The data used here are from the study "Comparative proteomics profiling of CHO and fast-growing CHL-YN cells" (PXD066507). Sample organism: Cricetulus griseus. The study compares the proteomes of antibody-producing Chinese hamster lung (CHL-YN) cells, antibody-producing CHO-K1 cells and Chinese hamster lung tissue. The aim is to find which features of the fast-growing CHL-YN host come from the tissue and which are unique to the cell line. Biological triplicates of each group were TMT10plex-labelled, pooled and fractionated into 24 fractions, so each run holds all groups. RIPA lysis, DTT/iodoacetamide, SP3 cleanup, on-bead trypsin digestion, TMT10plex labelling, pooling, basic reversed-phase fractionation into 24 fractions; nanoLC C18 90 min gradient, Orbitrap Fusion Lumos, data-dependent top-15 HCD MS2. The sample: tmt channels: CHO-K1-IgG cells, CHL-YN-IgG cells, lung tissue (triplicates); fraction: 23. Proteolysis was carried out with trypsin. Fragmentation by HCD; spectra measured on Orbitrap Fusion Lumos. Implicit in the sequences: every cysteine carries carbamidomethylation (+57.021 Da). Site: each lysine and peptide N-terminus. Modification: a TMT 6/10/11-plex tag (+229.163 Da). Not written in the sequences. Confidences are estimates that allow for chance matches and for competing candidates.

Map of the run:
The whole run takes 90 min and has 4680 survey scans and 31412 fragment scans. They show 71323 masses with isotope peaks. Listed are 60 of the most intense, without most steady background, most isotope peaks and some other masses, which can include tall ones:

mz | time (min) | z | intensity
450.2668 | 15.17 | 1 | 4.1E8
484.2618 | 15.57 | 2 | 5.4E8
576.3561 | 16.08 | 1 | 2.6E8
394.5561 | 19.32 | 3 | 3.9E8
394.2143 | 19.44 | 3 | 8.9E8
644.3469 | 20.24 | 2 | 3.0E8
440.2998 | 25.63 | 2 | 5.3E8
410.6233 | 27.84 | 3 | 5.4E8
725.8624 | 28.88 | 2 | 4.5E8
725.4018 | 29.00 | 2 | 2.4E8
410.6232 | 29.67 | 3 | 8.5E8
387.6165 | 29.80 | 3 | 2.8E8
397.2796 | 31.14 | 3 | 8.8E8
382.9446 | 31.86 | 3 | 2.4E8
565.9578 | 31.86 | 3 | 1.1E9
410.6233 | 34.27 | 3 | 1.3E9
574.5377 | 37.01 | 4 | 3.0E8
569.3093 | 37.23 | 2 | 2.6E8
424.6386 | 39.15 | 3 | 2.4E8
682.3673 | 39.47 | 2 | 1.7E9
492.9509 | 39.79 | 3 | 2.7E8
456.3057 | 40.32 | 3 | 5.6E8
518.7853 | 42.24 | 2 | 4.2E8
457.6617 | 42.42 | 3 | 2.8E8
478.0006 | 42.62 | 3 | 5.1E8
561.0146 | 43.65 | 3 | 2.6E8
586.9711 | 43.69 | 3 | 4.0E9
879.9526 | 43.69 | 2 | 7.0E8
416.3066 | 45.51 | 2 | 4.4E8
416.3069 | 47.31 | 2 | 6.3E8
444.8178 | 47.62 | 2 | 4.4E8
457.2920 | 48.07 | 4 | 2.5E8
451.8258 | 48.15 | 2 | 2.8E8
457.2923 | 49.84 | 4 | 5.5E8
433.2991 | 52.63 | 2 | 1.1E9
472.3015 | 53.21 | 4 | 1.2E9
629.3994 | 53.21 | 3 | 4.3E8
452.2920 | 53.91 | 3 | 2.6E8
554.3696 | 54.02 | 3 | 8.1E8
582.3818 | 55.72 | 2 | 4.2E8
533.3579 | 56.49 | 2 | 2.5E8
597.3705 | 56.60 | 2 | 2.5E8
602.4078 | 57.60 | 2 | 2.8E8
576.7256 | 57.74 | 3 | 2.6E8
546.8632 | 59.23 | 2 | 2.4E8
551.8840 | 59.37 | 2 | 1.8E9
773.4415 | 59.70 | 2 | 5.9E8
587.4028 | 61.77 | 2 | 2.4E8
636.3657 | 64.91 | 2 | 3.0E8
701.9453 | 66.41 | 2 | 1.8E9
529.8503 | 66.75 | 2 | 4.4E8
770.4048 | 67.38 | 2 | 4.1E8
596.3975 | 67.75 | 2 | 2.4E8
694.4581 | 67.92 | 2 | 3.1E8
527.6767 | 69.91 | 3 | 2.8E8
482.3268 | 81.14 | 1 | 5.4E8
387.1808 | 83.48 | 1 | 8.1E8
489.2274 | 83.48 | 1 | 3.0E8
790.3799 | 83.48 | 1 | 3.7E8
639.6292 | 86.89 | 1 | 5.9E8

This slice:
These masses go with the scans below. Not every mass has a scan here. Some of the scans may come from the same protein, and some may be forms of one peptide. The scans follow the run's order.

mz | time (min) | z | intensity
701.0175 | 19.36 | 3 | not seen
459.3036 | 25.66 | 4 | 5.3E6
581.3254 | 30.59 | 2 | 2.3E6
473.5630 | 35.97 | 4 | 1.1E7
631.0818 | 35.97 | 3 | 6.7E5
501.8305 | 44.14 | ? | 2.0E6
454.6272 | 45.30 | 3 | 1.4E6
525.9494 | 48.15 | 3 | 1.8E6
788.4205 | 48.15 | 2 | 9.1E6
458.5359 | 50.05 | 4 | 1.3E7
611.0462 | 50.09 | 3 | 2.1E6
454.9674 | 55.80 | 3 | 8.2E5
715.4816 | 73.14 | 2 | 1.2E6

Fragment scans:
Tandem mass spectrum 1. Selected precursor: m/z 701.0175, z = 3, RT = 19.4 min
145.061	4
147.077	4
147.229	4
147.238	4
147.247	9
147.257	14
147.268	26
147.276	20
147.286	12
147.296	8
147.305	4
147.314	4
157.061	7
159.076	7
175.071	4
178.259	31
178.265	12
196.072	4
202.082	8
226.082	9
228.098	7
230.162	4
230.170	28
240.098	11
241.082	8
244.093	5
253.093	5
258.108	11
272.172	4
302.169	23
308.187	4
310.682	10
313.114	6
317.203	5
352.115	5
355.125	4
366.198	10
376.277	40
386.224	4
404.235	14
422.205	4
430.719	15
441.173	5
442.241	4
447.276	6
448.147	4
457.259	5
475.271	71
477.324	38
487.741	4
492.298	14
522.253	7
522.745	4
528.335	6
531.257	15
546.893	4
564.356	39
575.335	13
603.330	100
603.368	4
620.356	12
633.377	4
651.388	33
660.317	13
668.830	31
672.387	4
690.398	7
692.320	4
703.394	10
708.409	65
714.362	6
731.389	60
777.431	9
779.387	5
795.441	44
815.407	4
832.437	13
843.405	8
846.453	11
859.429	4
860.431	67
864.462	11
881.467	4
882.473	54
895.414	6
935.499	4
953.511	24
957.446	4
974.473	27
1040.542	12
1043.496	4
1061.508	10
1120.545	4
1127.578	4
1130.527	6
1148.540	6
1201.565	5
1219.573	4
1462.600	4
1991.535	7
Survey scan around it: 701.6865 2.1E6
Peptide: SSAQQENSSASSGSSTK [near certain]
From: CDKN2A-interacting protein isoform X3 (Cdkn2aip, A0A9J7EYW8)
Labelled peaks:
145.061	internal-SG
147.077	internal-SS-CO
157.061	internal-SS-H2O
159.076	internal-SA
175.071	internal-SS
202.082	internal-NS
226.082	internal-EN-H2O
230.162	y2-H2O^2
230.170	tag ion
240.098	internal-QE-H2O
244.093	internal-EN
258.108	internal-QE
317.203	b1
376.277	y1
386.224	b2-H2O
404.235	b2
447.276	a3
457.259	b3-H2O
475.271	b3
477.324	y2
564.356	y3
575.335	a4
603.330	b4
633.377	y4-H2O
651.388	y4
690.398	y5-H2O
703.394	a5
708.409	y5
714.362	b5-NH3
731.389	b5
777.431	y6-H2O
795.441	y6
832.437	a6
843.405	b6-NH3
860.431	b6
864.462	y7-H2O
882.473	y7
935.499	y8-H2O
953.511	y8
957.446	b7-NH3
974.473	b7
1040.542	y9
1043.496	b8-H2O
1061.508	b8
1120.545	a9
1127.578	y10
1130.527	b9-H2O
1148.540	b9
1201.565	b10-H2O
1219.573	b10

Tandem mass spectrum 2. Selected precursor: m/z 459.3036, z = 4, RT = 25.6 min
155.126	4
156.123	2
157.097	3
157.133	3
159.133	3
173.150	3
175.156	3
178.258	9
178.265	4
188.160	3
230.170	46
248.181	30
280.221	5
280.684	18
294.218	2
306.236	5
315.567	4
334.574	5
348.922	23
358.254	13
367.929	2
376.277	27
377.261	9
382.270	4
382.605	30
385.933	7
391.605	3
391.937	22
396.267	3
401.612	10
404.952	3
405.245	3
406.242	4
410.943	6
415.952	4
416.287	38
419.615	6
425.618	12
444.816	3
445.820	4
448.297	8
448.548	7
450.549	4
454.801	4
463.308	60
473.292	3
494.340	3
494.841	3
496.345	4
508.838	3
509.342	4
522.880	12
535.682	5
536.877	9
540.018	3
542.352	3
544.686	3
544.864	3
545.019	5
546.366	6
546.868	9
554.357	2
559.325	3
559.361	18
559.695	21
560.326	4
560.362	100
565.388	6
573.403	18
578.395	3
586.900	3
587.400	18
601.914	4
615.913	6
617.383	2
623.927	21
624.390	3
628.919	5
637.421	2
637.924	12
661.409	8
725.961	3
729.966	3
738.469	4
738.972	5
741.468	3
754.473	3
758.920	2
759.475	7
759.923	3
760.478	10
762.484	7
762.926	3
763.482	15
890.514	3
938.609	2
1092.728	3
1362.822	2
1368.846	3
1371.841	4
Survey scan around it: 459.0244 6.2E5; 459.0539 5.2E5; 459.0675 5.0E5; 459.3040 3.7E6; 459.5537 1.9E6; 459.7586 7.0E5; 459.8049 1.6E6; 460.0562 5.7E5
Peptide: KKGATTPSK [near certain]
From: DNA segment, Chr 8, ERATO Doi 738, expressed (C3H19orf53, G3HCZ6)
Labelled peaks:
230.170	tag ion
280.684	y3^2
294.218	b1^2
315.567	b2^3
334.574	b3^3
358.254	b4^3
376.277	y1
391.937	b5^3
425.618	b6^3
454.801	precursor-H2O^4
463.308	y2
536.877	b4^2
542.352	y3-H2O
560.362	y3
578.395	b5-H2O^2
587.400	b5^2
624.390	y8^2
628.919	b6-H2O^2
637.924	b6^2
661.409	y4
729.966	b8^2
890.514	y7

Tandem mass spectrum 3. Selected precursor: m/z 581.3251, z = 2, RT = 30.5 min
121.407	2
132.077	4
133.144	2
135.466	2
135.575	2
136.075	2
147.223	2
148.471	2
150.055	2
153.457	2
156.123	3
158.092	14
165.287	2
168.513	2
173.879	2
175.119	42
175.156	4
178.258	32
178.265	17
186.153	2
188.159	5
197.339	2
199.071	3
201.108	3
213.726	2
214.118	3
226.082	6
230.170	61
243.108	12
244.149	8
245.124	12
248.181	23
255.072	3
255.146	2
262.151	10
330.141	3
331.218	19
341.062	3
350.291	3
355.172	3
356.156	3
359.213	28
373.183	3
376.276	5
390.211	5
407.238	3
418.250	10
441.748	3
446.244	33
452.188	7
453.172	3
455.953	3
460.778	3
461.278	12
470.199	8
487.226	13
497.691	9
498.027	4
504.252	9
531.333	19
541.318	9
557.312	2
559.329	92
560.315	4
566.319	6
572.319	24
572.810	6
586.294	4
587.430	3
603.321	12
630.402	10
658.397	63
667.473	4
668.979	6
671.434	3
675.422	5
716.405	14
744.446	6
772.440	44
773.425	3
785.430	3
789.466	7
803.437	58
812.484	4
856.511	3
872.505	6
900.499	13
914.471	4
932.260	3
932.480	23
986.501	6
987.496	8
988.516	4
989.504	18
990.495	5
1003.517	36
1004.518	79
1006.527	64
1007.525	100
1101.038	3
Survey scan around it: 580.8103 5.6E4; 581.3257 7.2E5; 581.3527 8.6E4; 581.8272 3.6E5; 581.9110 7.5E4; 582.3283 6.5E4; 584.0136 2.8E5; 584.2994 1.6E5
Peptide: ESLVNQSR [near certain]
From: COMM domain-containing protein 1 (Commd1, G3HDR1)
Labelled peaks:
158.092	y1-NH3
175.119	y1
214.118	internal-VN
230.170	tag ion
243.108	internal-NQ
245.124	y2-NH3
262.151	y2
330.141	internal-NQS
331.218	a1
359.213	b1
373.183	y3-NH3
390.211	y3
418.250	a2
446.244	b2
487.226	y4-NH3
504.252	y4
531.333	a3
541.318	b3-H2O
559.329	b3
572.319	precursor-H2O^2
572.810	precursor-NH3^2
586.294	y5-NH3
603.321	y5
630.402	a4
658.397	b4
716.405	y6
744.446	a5
772.440	b5
785.430	y7-H2O
803.437	y7
872.505	a6
900.499	b6

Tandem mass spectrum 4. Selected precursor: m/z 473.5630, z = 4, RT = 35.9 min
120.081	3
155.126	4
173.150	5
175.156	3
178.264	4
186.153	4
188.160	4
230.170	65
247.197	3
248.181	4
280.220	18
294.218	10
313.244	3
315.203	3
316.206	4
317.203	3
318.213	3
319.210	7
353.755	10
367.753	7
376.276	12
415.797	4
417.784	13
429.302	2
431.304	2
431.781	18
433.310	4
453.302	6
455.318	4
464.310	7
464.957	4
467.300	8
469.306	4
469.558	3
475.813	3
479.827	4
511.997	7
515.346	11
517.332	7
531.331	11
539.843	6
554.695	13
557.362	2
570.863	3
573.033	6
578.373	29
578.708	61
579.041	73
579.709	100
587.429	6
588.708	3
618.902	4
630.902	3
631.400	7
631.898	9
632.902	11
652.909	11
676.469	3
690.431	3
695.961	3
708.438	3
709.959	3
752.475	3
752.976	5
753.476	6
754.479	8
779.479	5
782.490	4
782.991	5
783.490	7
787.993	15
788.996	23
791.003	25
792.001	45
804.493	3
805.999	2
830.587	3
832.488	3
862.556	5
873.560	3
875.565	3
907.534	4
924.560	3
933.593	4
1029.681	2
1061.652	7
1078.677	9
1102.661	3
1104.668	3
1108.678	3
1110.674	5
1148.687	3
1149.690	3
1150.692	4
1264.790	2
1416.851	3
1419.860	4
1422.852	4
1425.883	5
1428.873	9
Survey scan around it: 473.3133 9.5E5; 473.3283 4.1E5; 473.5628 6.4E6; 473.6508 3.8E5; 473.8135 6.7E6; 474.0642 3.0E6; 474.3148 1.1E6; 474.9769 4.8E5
Peptide: KFQAQKPK [very likely]
From: DNA segment, Chr 8, ERATO Doi 738, expressed (C3H19orf53, G3HCZ6)
Labelled peaks:
120.081	Imm-F
230.170	tag ion
294.218	b1^2
367.753	b2^2
376.276	y1
415.797	y3^2
431.781	b3^2
455.318	y2-H2O
467.300	b4^2
469.306	precursor-NH3^4
469.558	precursor-NH3^4 13C
479.827	y4^2
515.346	y5^2
531.331	b5^2
570.863	y6-NH3^2
587.429	b1
652.909	y7^2
709.959	b6^2
830.587	y3
862.556	b3
933.593	b4
1029.681	y5
1061.652	b5

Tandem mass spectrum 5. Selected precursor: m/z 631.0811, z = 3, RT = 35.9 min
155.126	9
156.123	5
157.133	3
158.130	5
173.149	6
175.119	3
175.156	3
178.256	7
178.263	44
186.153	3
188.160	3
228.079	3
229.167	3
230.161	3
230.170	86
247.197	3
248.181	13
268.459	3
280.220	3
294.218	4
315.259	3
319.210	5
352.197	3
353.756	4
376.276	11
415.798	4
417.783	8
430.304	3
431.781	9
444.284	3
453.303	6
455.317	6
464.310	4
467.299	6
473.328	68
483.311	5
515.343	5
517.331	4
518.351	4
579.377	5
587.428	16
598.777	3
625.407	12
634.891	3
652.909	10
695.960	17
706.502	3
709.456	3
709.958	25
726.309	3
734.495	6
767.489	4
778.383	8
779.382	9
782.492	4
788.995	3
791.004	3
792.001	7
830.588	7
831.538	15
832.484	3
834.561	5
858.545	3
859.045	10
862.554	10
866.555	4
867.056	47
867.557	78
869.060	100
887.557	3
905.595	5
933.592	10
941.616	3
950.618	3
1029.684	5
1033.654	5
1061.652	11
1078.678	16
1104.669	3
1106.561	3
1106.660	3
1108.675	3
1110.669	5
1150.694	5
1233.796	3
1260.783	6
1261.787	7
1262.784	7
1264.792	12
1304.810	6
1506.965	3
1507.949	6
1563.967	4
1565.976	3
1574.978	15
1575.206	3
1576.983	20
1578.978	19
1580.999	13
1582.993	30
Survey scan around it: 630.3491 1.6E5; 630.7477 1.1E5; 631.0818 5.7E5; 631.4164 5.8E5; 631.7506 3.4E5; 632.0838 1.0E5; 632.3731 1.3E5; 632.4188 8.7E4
The same neutral mass as scan 4, at another charge and at about the same time. Recurring here: scan 4's b5, b6^2, y1, y3, y3^2, y5, y5^2 and y7^2.
Peptide: KFQAQKPK [near certain]
From: DNA segment, Chr 8, ERATO Doi 738, expressed (C3H19orf53, G3HCZ6)
Labelled peaks:
230.170	tag ion
294.218	b1^2
376.276	y1
415.798	y3^2
431.781	b3^2
455.317	y2-H2O
467.299	b4^2
473.328	y2
515.343	y5^2
579.377	y6^2
587.428	b1
625.407	precursor-NH3^3
652.909	y7^2
706.502	a2
709.958	b6^2
734.495	b2
830.588	y3
834.561	a3
862.554	b3
905.595	a4
933.592	b4
941.616	y4-NH3
1029.684	y5
1033.654	a5
1061.652	b5
1304.810	y7

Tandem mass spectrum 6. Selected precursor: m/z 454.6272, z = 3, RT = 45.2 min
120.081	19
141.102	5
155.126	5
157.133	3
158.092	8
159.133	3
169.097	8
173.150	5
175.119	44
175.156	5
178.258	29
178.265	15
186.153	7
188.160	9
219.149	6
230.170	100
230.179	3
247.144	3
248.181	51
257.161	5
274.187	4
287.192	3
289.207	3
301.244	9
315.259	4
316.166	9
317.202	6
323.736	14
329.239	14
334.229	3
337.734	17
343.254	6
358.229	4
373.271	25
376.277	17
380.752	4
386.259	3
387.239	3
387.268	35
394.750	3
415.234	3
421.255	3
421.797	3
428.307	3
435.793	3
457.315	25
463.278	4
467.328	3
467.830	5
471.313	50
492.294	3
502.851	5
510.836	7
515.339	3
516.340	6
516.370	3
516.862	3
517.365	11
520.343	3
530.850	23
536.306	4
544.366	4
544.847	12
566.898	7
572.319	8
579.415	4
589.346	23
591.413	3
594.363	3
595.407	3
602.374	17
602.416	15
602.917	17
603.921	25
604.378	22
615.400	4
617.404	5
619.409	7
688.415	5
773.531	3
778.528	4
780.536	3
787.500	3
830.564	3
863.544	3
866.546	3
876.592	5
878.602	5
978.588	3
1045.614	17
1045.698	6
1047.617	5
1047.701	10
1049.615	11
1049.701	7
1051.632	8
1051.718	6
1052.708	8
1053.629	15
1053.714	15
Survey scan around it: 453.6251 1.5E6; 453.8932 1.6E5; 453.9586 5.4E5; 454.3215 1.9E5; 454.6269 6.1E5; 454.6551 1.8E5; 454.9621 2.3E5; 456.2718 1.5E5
Peptide: SKVPAFVR [near certain]
From: Phosphatidylinositol transfer protein beta isoform (Pitpnb, A0A8C2LMD0)
Labelled peaks:
120.081	Imm-F
158.092	y1-NH3
175.119	y1
230.170	tag ion
257.161	y2-NH3
274.187	y2
289.207	a1
316.166	internal-PAF
317.202	b1
337.734	b2^2
387.268	b3^2
415.234	internal-VPAF
421.255	y3
435.793	b4^2
471.313	b5^2
492.294	y4
544.847	b6^2
572.319	y5-NH3
589.346	y5
688.415	y6
773.531	b3

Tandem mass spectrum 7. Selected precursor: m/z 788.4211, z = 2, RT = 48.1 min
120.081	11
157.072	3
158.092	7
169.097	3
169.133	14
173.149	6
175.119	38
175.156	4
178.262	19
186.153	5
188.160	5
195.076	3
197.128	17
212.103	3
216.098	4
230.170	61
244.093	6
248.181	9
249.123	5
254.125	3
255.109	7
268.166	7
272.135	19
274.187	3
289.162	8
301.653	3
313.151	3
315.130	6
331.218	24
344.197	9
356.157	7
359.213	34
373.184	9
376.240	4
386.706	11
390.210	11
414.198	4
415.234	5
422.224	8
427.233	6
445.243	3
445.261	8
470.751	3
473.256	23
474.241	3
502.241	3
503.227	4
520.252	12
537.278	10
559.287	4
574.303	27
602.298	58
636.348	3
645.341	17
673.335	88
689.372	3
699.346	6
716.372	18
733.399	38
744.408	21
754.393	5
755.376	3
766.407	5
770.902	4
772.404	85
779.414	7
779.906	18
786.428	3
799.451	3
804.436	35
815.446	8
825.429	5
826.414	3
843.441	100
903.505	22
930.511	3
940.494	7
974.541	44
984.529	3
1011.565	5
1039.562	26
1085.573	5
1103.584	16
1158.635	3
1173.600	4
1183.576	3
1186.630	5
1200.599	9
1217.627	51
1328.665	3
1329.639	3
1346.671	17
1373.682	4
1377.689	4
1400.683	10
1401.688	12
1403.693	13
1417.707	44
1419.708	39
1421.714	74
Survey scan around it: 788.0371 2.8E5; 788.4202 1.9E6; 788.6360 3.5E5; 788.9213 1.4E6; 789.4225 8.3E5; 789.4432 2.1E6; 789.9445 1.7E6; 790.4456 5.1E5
Peptide: ENEAVAPVFTNR [near certain]
From: Large ribosomal subunit protein uL18m (I79_009787, G3HGP7)
Labelled peaks:
120.081	Imm-F
158.092	y1-NH3
169.097	internal-AP
169.133	internal-PV-CO
175.119	y1
197.128	internal-PV
216.098	internal-TN
230.170	tag ion
244.093	internal-NE
249.123	internal-FT
268.166	internal-VAP
272.135	y2-NH3
289.162	y2
315.130	internal-NEA
331.218	a1
344.197	internal-PVF
359.213	b1
373.184	y3-NH3
390.210	y3
414.198	internal-NEAV
415.234	internal-APVF
445.243	internal-PVFT
445.261	a2
473.256	b2
520.252	y4-NH3
537.278	y4
559.287	internal-PVFTN
574.303	a3
602.298	b3
636.348	y5
645.341	a4
673.335	b4
716.372	y6-NH3
733.399	y6
744.408	a5
754.393	b5-H2O
755.376	b5-NH3
772.404	b5
779.414	precursor-H2O^2
779.906	precursor-NH3^2
786.428	y7-H2O
804.436	y7
815.446	a6
825.429	b6-H2O
826.414	b6-NH3
843.441	b6
903.505	y8
940.494	b7
974.541	y9
1011.565	a8
1039.562	b8
1085.573	y10-H2O
1103.584	y10
1158.635	a9
1186.630	b9
1200.599	y11-NH3
1217.627	y11

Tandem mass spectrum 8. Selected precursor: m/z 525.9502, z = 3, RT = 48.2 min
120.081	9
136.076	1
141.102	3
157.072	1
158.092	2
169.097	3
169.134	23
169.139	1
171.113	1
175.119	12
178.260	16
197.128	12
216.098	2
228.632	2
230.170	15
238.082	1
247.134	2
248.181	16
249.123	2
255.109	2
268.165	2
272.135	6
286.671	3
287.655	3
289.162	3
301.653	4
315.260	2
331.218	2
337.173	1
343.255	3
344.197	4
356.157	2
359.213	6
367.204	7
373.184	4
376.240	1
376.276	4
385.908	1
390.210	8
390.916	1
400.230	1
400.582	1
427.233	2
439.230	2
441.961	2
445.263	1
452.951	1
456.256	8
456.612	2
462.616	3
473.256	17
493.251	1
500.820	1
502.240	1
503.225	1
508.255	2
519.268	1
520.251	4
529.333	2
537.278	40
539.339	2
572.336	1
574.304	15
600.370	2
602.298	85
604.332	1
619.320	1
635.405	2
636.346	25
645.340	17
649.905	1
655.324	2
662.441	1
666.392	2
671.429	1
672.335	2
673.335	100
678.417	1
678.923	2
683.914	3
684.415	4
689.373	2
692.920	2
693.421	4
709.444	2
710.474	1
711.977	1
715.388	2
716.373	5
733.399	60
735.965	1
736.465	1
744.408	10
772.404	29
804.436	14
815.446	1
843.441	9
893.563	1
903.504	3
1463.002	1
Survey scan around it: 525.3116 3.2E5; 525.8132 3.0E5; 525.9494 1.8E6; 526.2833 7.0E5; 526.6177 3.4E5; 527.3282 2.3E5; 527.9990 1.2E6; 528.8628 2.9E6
The same neutral mass as scan 7, at another charge and at about the same time. Recurring here: that scan's y1, y2, y3, y4, y5, y6, y7 and y8.
Peptide: ENEAVAPVFTNR [near certain]
From: Large ribosomal subunit protein uL18m (I79_009787, G3HGP7)
Labelled peaks:
120.081	Imm-F
141.102	internal-AP-CO
158.092	y1-NH3
169.097	internal-AP
169.134	internal-PV-CO
171.113	internal-AV
175.119	y1
197.128	internal-PV
216.098	internal-TN
230.170	tag ion
249.123	internal-FT
268.165	internal-VAP
272.135	y2-NH3
289.162	y2
331.218	a1
344.197	internal-PVF
359.213	b1
367.204	y6^2
373.184	y3-NH3
390.210	y3
445.263	a2
473.256	b2
519.268	y4-H2O
520.251	y4-NH3
537.278	y4
574.304	a3
602.298	b3
619.320	y5-NH3
636.346	y5
645.340	a4
655.324	b4-H2O
673.335	b4
715.388	y6-H2O
716.373	y6-NH3
733.399	y6
744.408	a5
772.404	b5
804.436	y7
815.446	a6
843.441	b6
903.504	y8

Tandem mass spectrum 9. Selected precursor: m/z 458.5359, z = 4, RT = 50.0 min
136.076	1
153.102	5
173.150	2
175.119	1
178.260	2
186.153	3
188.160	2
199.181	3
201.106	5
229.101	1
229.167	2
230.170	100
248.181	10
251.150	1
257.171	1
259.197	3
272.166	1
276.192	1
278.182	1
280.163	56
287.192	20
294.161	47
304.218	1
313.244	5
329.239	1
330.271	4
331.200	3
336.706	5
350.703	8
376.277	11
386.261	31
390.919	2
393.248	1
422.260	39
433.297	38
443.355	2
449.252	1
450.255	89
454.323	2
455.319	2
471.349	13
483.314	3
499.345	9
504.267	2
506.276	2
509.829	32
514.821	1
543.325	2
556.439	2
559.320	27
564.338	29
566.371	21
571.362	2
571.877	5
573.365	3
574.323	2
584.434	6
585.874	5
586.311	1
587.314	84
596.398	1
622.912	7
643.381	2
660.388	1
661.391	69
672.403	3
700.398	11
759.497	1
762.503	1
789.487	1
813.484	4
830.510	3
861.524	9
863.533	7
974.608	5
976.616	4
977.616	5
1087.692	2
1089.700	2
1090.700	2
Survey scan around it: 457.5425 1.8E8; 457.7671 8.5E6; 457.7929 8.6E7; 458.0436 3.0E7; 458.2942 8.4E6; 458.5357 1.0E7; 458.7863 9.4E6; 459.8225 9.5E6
Peptide: GYHLLKPMGK [near certain]
From: Synaptic vesicle membrane protein VAT-1 homolog (A0A8C2LCW7)
Labelled peaks:
136.076	Imm-Y
201.106	internal-PM-CO
229.101	internal-PM
230.170	tag ion
251.150	internal-HL
259.197	a1
287.192	b1
294.161	b3^2
331.200	y4^2
350.703	b4^2
376.277	y1
390.919	b6^3
422.260	a2
433.297	y2
443.355	internal-LK-CO
450.255	b2
455.319	internal-KP
471.349	internal-LK
509.829	y5^2
559.320	a3
564.338	y3
566.371	y6^2
584.434	internal-LLK
585.874	b6^2
587.314	b3
622.912	y7^2
643.381	y4-H2O
661.391	y4
672.403	a4
700.398	b4
813.484	b5

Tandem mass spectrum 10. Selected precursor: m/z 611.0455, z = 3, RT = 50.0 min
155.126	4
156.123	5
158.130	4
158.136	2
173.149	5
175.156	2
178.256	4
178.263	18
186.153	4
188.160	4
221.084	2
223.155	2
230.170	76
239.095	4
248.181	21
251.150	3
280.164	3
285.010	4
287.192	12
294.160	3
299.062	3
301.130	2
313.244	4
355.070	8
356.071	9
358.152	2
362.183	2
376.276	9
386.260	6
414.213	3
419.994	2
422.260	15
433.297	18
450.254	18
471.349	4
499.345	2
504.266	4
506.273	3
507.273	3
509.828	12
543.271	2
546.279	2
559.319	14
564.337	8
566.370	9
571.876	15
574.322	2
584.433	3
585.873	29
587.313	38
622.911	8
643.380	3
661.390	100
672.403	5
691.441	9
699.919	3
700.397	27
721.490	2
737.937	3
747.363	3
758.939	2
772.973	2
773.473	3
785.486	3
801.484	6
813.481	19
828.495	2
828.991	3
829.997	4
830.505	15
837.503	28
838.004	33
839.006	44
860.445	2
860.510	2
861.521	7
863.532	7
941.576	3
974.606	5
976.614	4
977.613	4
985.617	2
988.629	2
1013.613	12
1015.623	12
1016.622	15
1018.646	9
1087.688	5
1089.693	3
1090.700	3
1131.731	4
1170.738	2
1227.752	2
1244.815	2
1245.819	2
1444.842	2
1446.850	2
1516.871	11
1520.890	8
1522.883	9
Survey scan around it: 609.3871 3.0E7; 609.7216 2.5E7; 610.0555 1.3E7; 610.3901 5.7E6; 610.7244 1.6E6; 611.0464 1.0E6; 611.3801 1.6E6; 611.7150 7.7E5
Same neutral mass as scan 9, in a different charge state and at about the same time. The peaks in common include scan 9's b6^2, y1, y2, y3, y4, y5^2, y6^2 and y7^2.
Peptide: GYHLLKPMGK [near certain]
From: Synaptic vesicle membrane protein VAT-1 homolog (A0A8C2LCW7)
Labelled peaks:
223.155	internal-HL-CO
230.170	tag ion
251.150	internal-HL
287.192	b1
294.160	b3^2
301.130	internal-YH
376.276	y1
414.213	internal-YHL
422.260	a2
433.297	y2
450.254	b2
471.349	internal-LK
509.828	y5^2
559.319	a3
564.337	y3
566.370	y6^2
584.433	internal-LLK
585.873	b6^2
587.313	b3
622.911	y7^2
643.380	y4-H2O
661.390	y4
672.403	a4
691.441	y8^2
699.919	b8^2
700.397	b4
721.490	internal-HLLK
772.973	y9^2
773.473	y9^2 13C
785.486	a5
813.481	b5
1018.646	y5
1131.731	y6
1170.738	b6
1244.815	y7
1245.819	y7 13C

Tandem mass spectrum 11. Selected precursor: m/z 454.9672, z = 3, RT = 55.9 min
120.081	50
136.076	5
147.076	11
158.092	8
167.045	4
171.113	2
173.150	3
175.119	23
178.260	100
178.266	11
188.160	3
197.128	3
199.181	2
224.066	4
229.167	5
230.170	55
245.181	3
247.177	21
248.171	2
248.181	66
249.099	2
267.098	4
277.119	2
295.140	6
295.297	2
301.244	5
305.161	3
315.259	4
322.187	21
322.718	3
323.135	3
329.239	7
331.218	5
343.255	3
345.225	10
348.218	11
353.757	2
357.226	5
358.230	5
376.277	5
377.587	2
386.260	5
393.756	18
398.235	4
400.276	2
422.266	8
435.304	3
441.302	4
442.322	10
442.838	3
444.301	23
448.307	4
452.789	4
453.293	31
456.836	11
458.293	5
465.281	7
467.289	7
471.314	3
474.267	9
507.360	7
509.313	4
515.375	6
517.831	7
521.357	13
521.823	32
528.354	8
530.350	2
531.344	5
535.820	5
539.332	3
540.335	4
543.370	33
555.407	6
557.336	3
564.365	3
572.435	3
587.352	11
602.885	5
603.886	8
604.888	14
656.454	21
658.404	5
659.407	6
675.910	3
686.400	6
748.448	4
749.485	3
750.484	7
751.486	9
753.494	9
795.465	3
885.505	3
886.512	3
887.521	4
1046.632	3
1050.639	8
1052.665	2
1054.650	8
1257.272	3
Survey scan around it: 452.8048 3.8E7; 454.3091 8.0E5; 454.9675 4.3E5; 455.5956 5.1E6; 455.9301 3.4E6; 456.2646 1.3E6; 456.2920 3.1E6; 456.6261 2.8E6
Peptide: VLIKEFR [very likely]
From: Phosphatidylinositol transfer protein beta isoform (Pitpnb, A0A8C2LMD0)
Labelled peaks:
120.081	Imm-F
158.092	y1-NH3
175.119	y1
230.170	tag ion
301.244	a1
305.161	y2-NH3
322.187	y2
329.239	b1
442.322	b2
456.836	b4^2
509.313	y6-NH3^2
517.831	y6^2
521.357	b5^2
555.407	b3

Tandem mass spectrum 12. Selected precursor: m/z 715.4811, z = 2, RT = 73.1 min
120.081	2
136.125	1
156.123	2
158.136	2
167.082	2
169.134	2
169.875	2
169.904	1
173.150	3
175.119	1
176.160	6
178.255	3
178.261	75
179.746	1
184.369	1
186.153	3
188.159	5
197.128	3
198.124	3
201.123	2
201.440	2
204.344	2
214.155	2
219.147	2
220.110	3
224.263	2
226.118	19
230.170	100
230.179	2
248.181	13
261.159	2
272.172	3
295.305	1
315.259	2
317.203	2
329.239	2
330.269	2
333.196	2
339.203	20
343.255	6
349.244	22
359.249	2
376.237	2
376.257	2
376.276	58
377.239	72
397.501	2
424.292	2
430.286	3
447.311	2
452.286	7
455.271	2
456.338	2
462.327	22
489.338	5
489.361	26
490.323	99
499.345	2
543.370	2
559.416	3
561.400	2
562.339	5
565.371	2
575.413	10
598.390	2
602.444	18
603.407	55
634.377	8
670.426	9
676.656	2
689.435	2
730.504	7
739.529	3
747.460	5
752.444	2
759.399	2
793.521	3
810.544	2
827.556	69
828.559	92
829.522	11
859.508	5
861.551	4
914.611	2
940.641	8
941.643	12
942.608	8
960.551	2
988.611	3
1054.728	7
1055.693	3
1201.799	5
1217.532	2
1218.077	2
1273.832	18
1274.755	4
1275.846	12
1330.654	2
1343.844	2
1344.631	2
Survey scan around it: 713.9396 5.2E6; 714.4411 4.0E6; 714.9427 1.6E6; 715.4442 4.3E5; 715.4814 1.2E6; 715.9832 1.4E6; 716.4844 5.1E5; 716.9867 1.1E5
Peptide: FIIPQIIK [near certain]
From: L-lactate dehydrogenase (Ldhb, G3HH14)
Labelled peaks:
120.081	Imm-F
198.124	internal-PQ-CO
226.118	internal-PQ
230.170	tag ion
339.203	internal-IPQ
349.244	a1
359.249	y1-NH3
376.276	y1
377.239	b1
452.286	internal-IIPQ
462.327	a2
489.361	y2
490.323	b2
575.413	a3
602.444	y3
603.407	b3
730.504	y4
827.556	y5
940.641	y6
Another precursor seems to contribute: VFGTLLQPVTPSLADK (3+, m/z 715.43): y3 562.339, b4 634.377, b5 747.460, y6 859.508, b7 988.611

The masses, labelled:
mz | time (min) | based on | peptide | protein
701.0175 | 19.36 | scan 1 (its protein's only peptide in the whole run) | SSAQQENSSASSGSSTK | Cdkn2aip (rests on one peptide)
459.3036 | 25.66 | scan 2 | KKGATTPSK | C3H19orf53
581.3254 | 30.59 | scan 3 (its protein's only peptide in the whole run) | ESLVNQSR | Commd1 (rests on one peptide)
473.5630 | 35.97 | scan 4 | KFQAQKPK | C3H19orf53
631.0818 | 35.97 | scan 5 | KFQAQKPK | C3H19orf53
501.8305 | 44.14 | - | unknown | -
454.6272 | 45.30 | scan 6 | SKVPAFVR | Pitpnb
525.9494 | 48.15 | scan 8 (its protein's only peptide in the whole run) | ENEAVAPVFTNR | Large ribosomal subunit protein uL18m (G3HGP7) (rests on one peptide)
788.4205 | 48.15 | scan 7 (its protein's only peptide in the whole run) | ENEAVAPVFTNR | Large ribosomal subunit protein uL18m (G3HGP7) (rests on one peptide)
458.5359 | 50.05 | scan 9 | GYHLLKPMGK | Synaptic vesicle membrane protein VAT-1 homolog (A0A8C2LCW7)
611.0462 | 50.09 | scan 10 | GYHLLKPMGK | Synaptic vesicle membrane protein VAT-1 homolog (A0A8C2LCW7)
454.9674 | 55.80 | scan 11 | VLIKEFR | Pitpnb
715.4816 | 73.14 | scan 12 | FIIPQIIK | Ldhb

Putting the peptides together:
- Scans 2, 4 and 5: 2 peptides of DNA segment, Chr 8, ERATO Doi 738, expressed (C3H19orf53, G3HCZ6). These scans cover residues 7-14 and 84-92 of its 95 residues.
- Scans 6 and 11: 2 peptides of Phosphatidylinositol transfer protein beta isoform (Pitpnb, A0A8C2LMD0). These scans cover residues 2-8 and 66-73 of its 272 residues.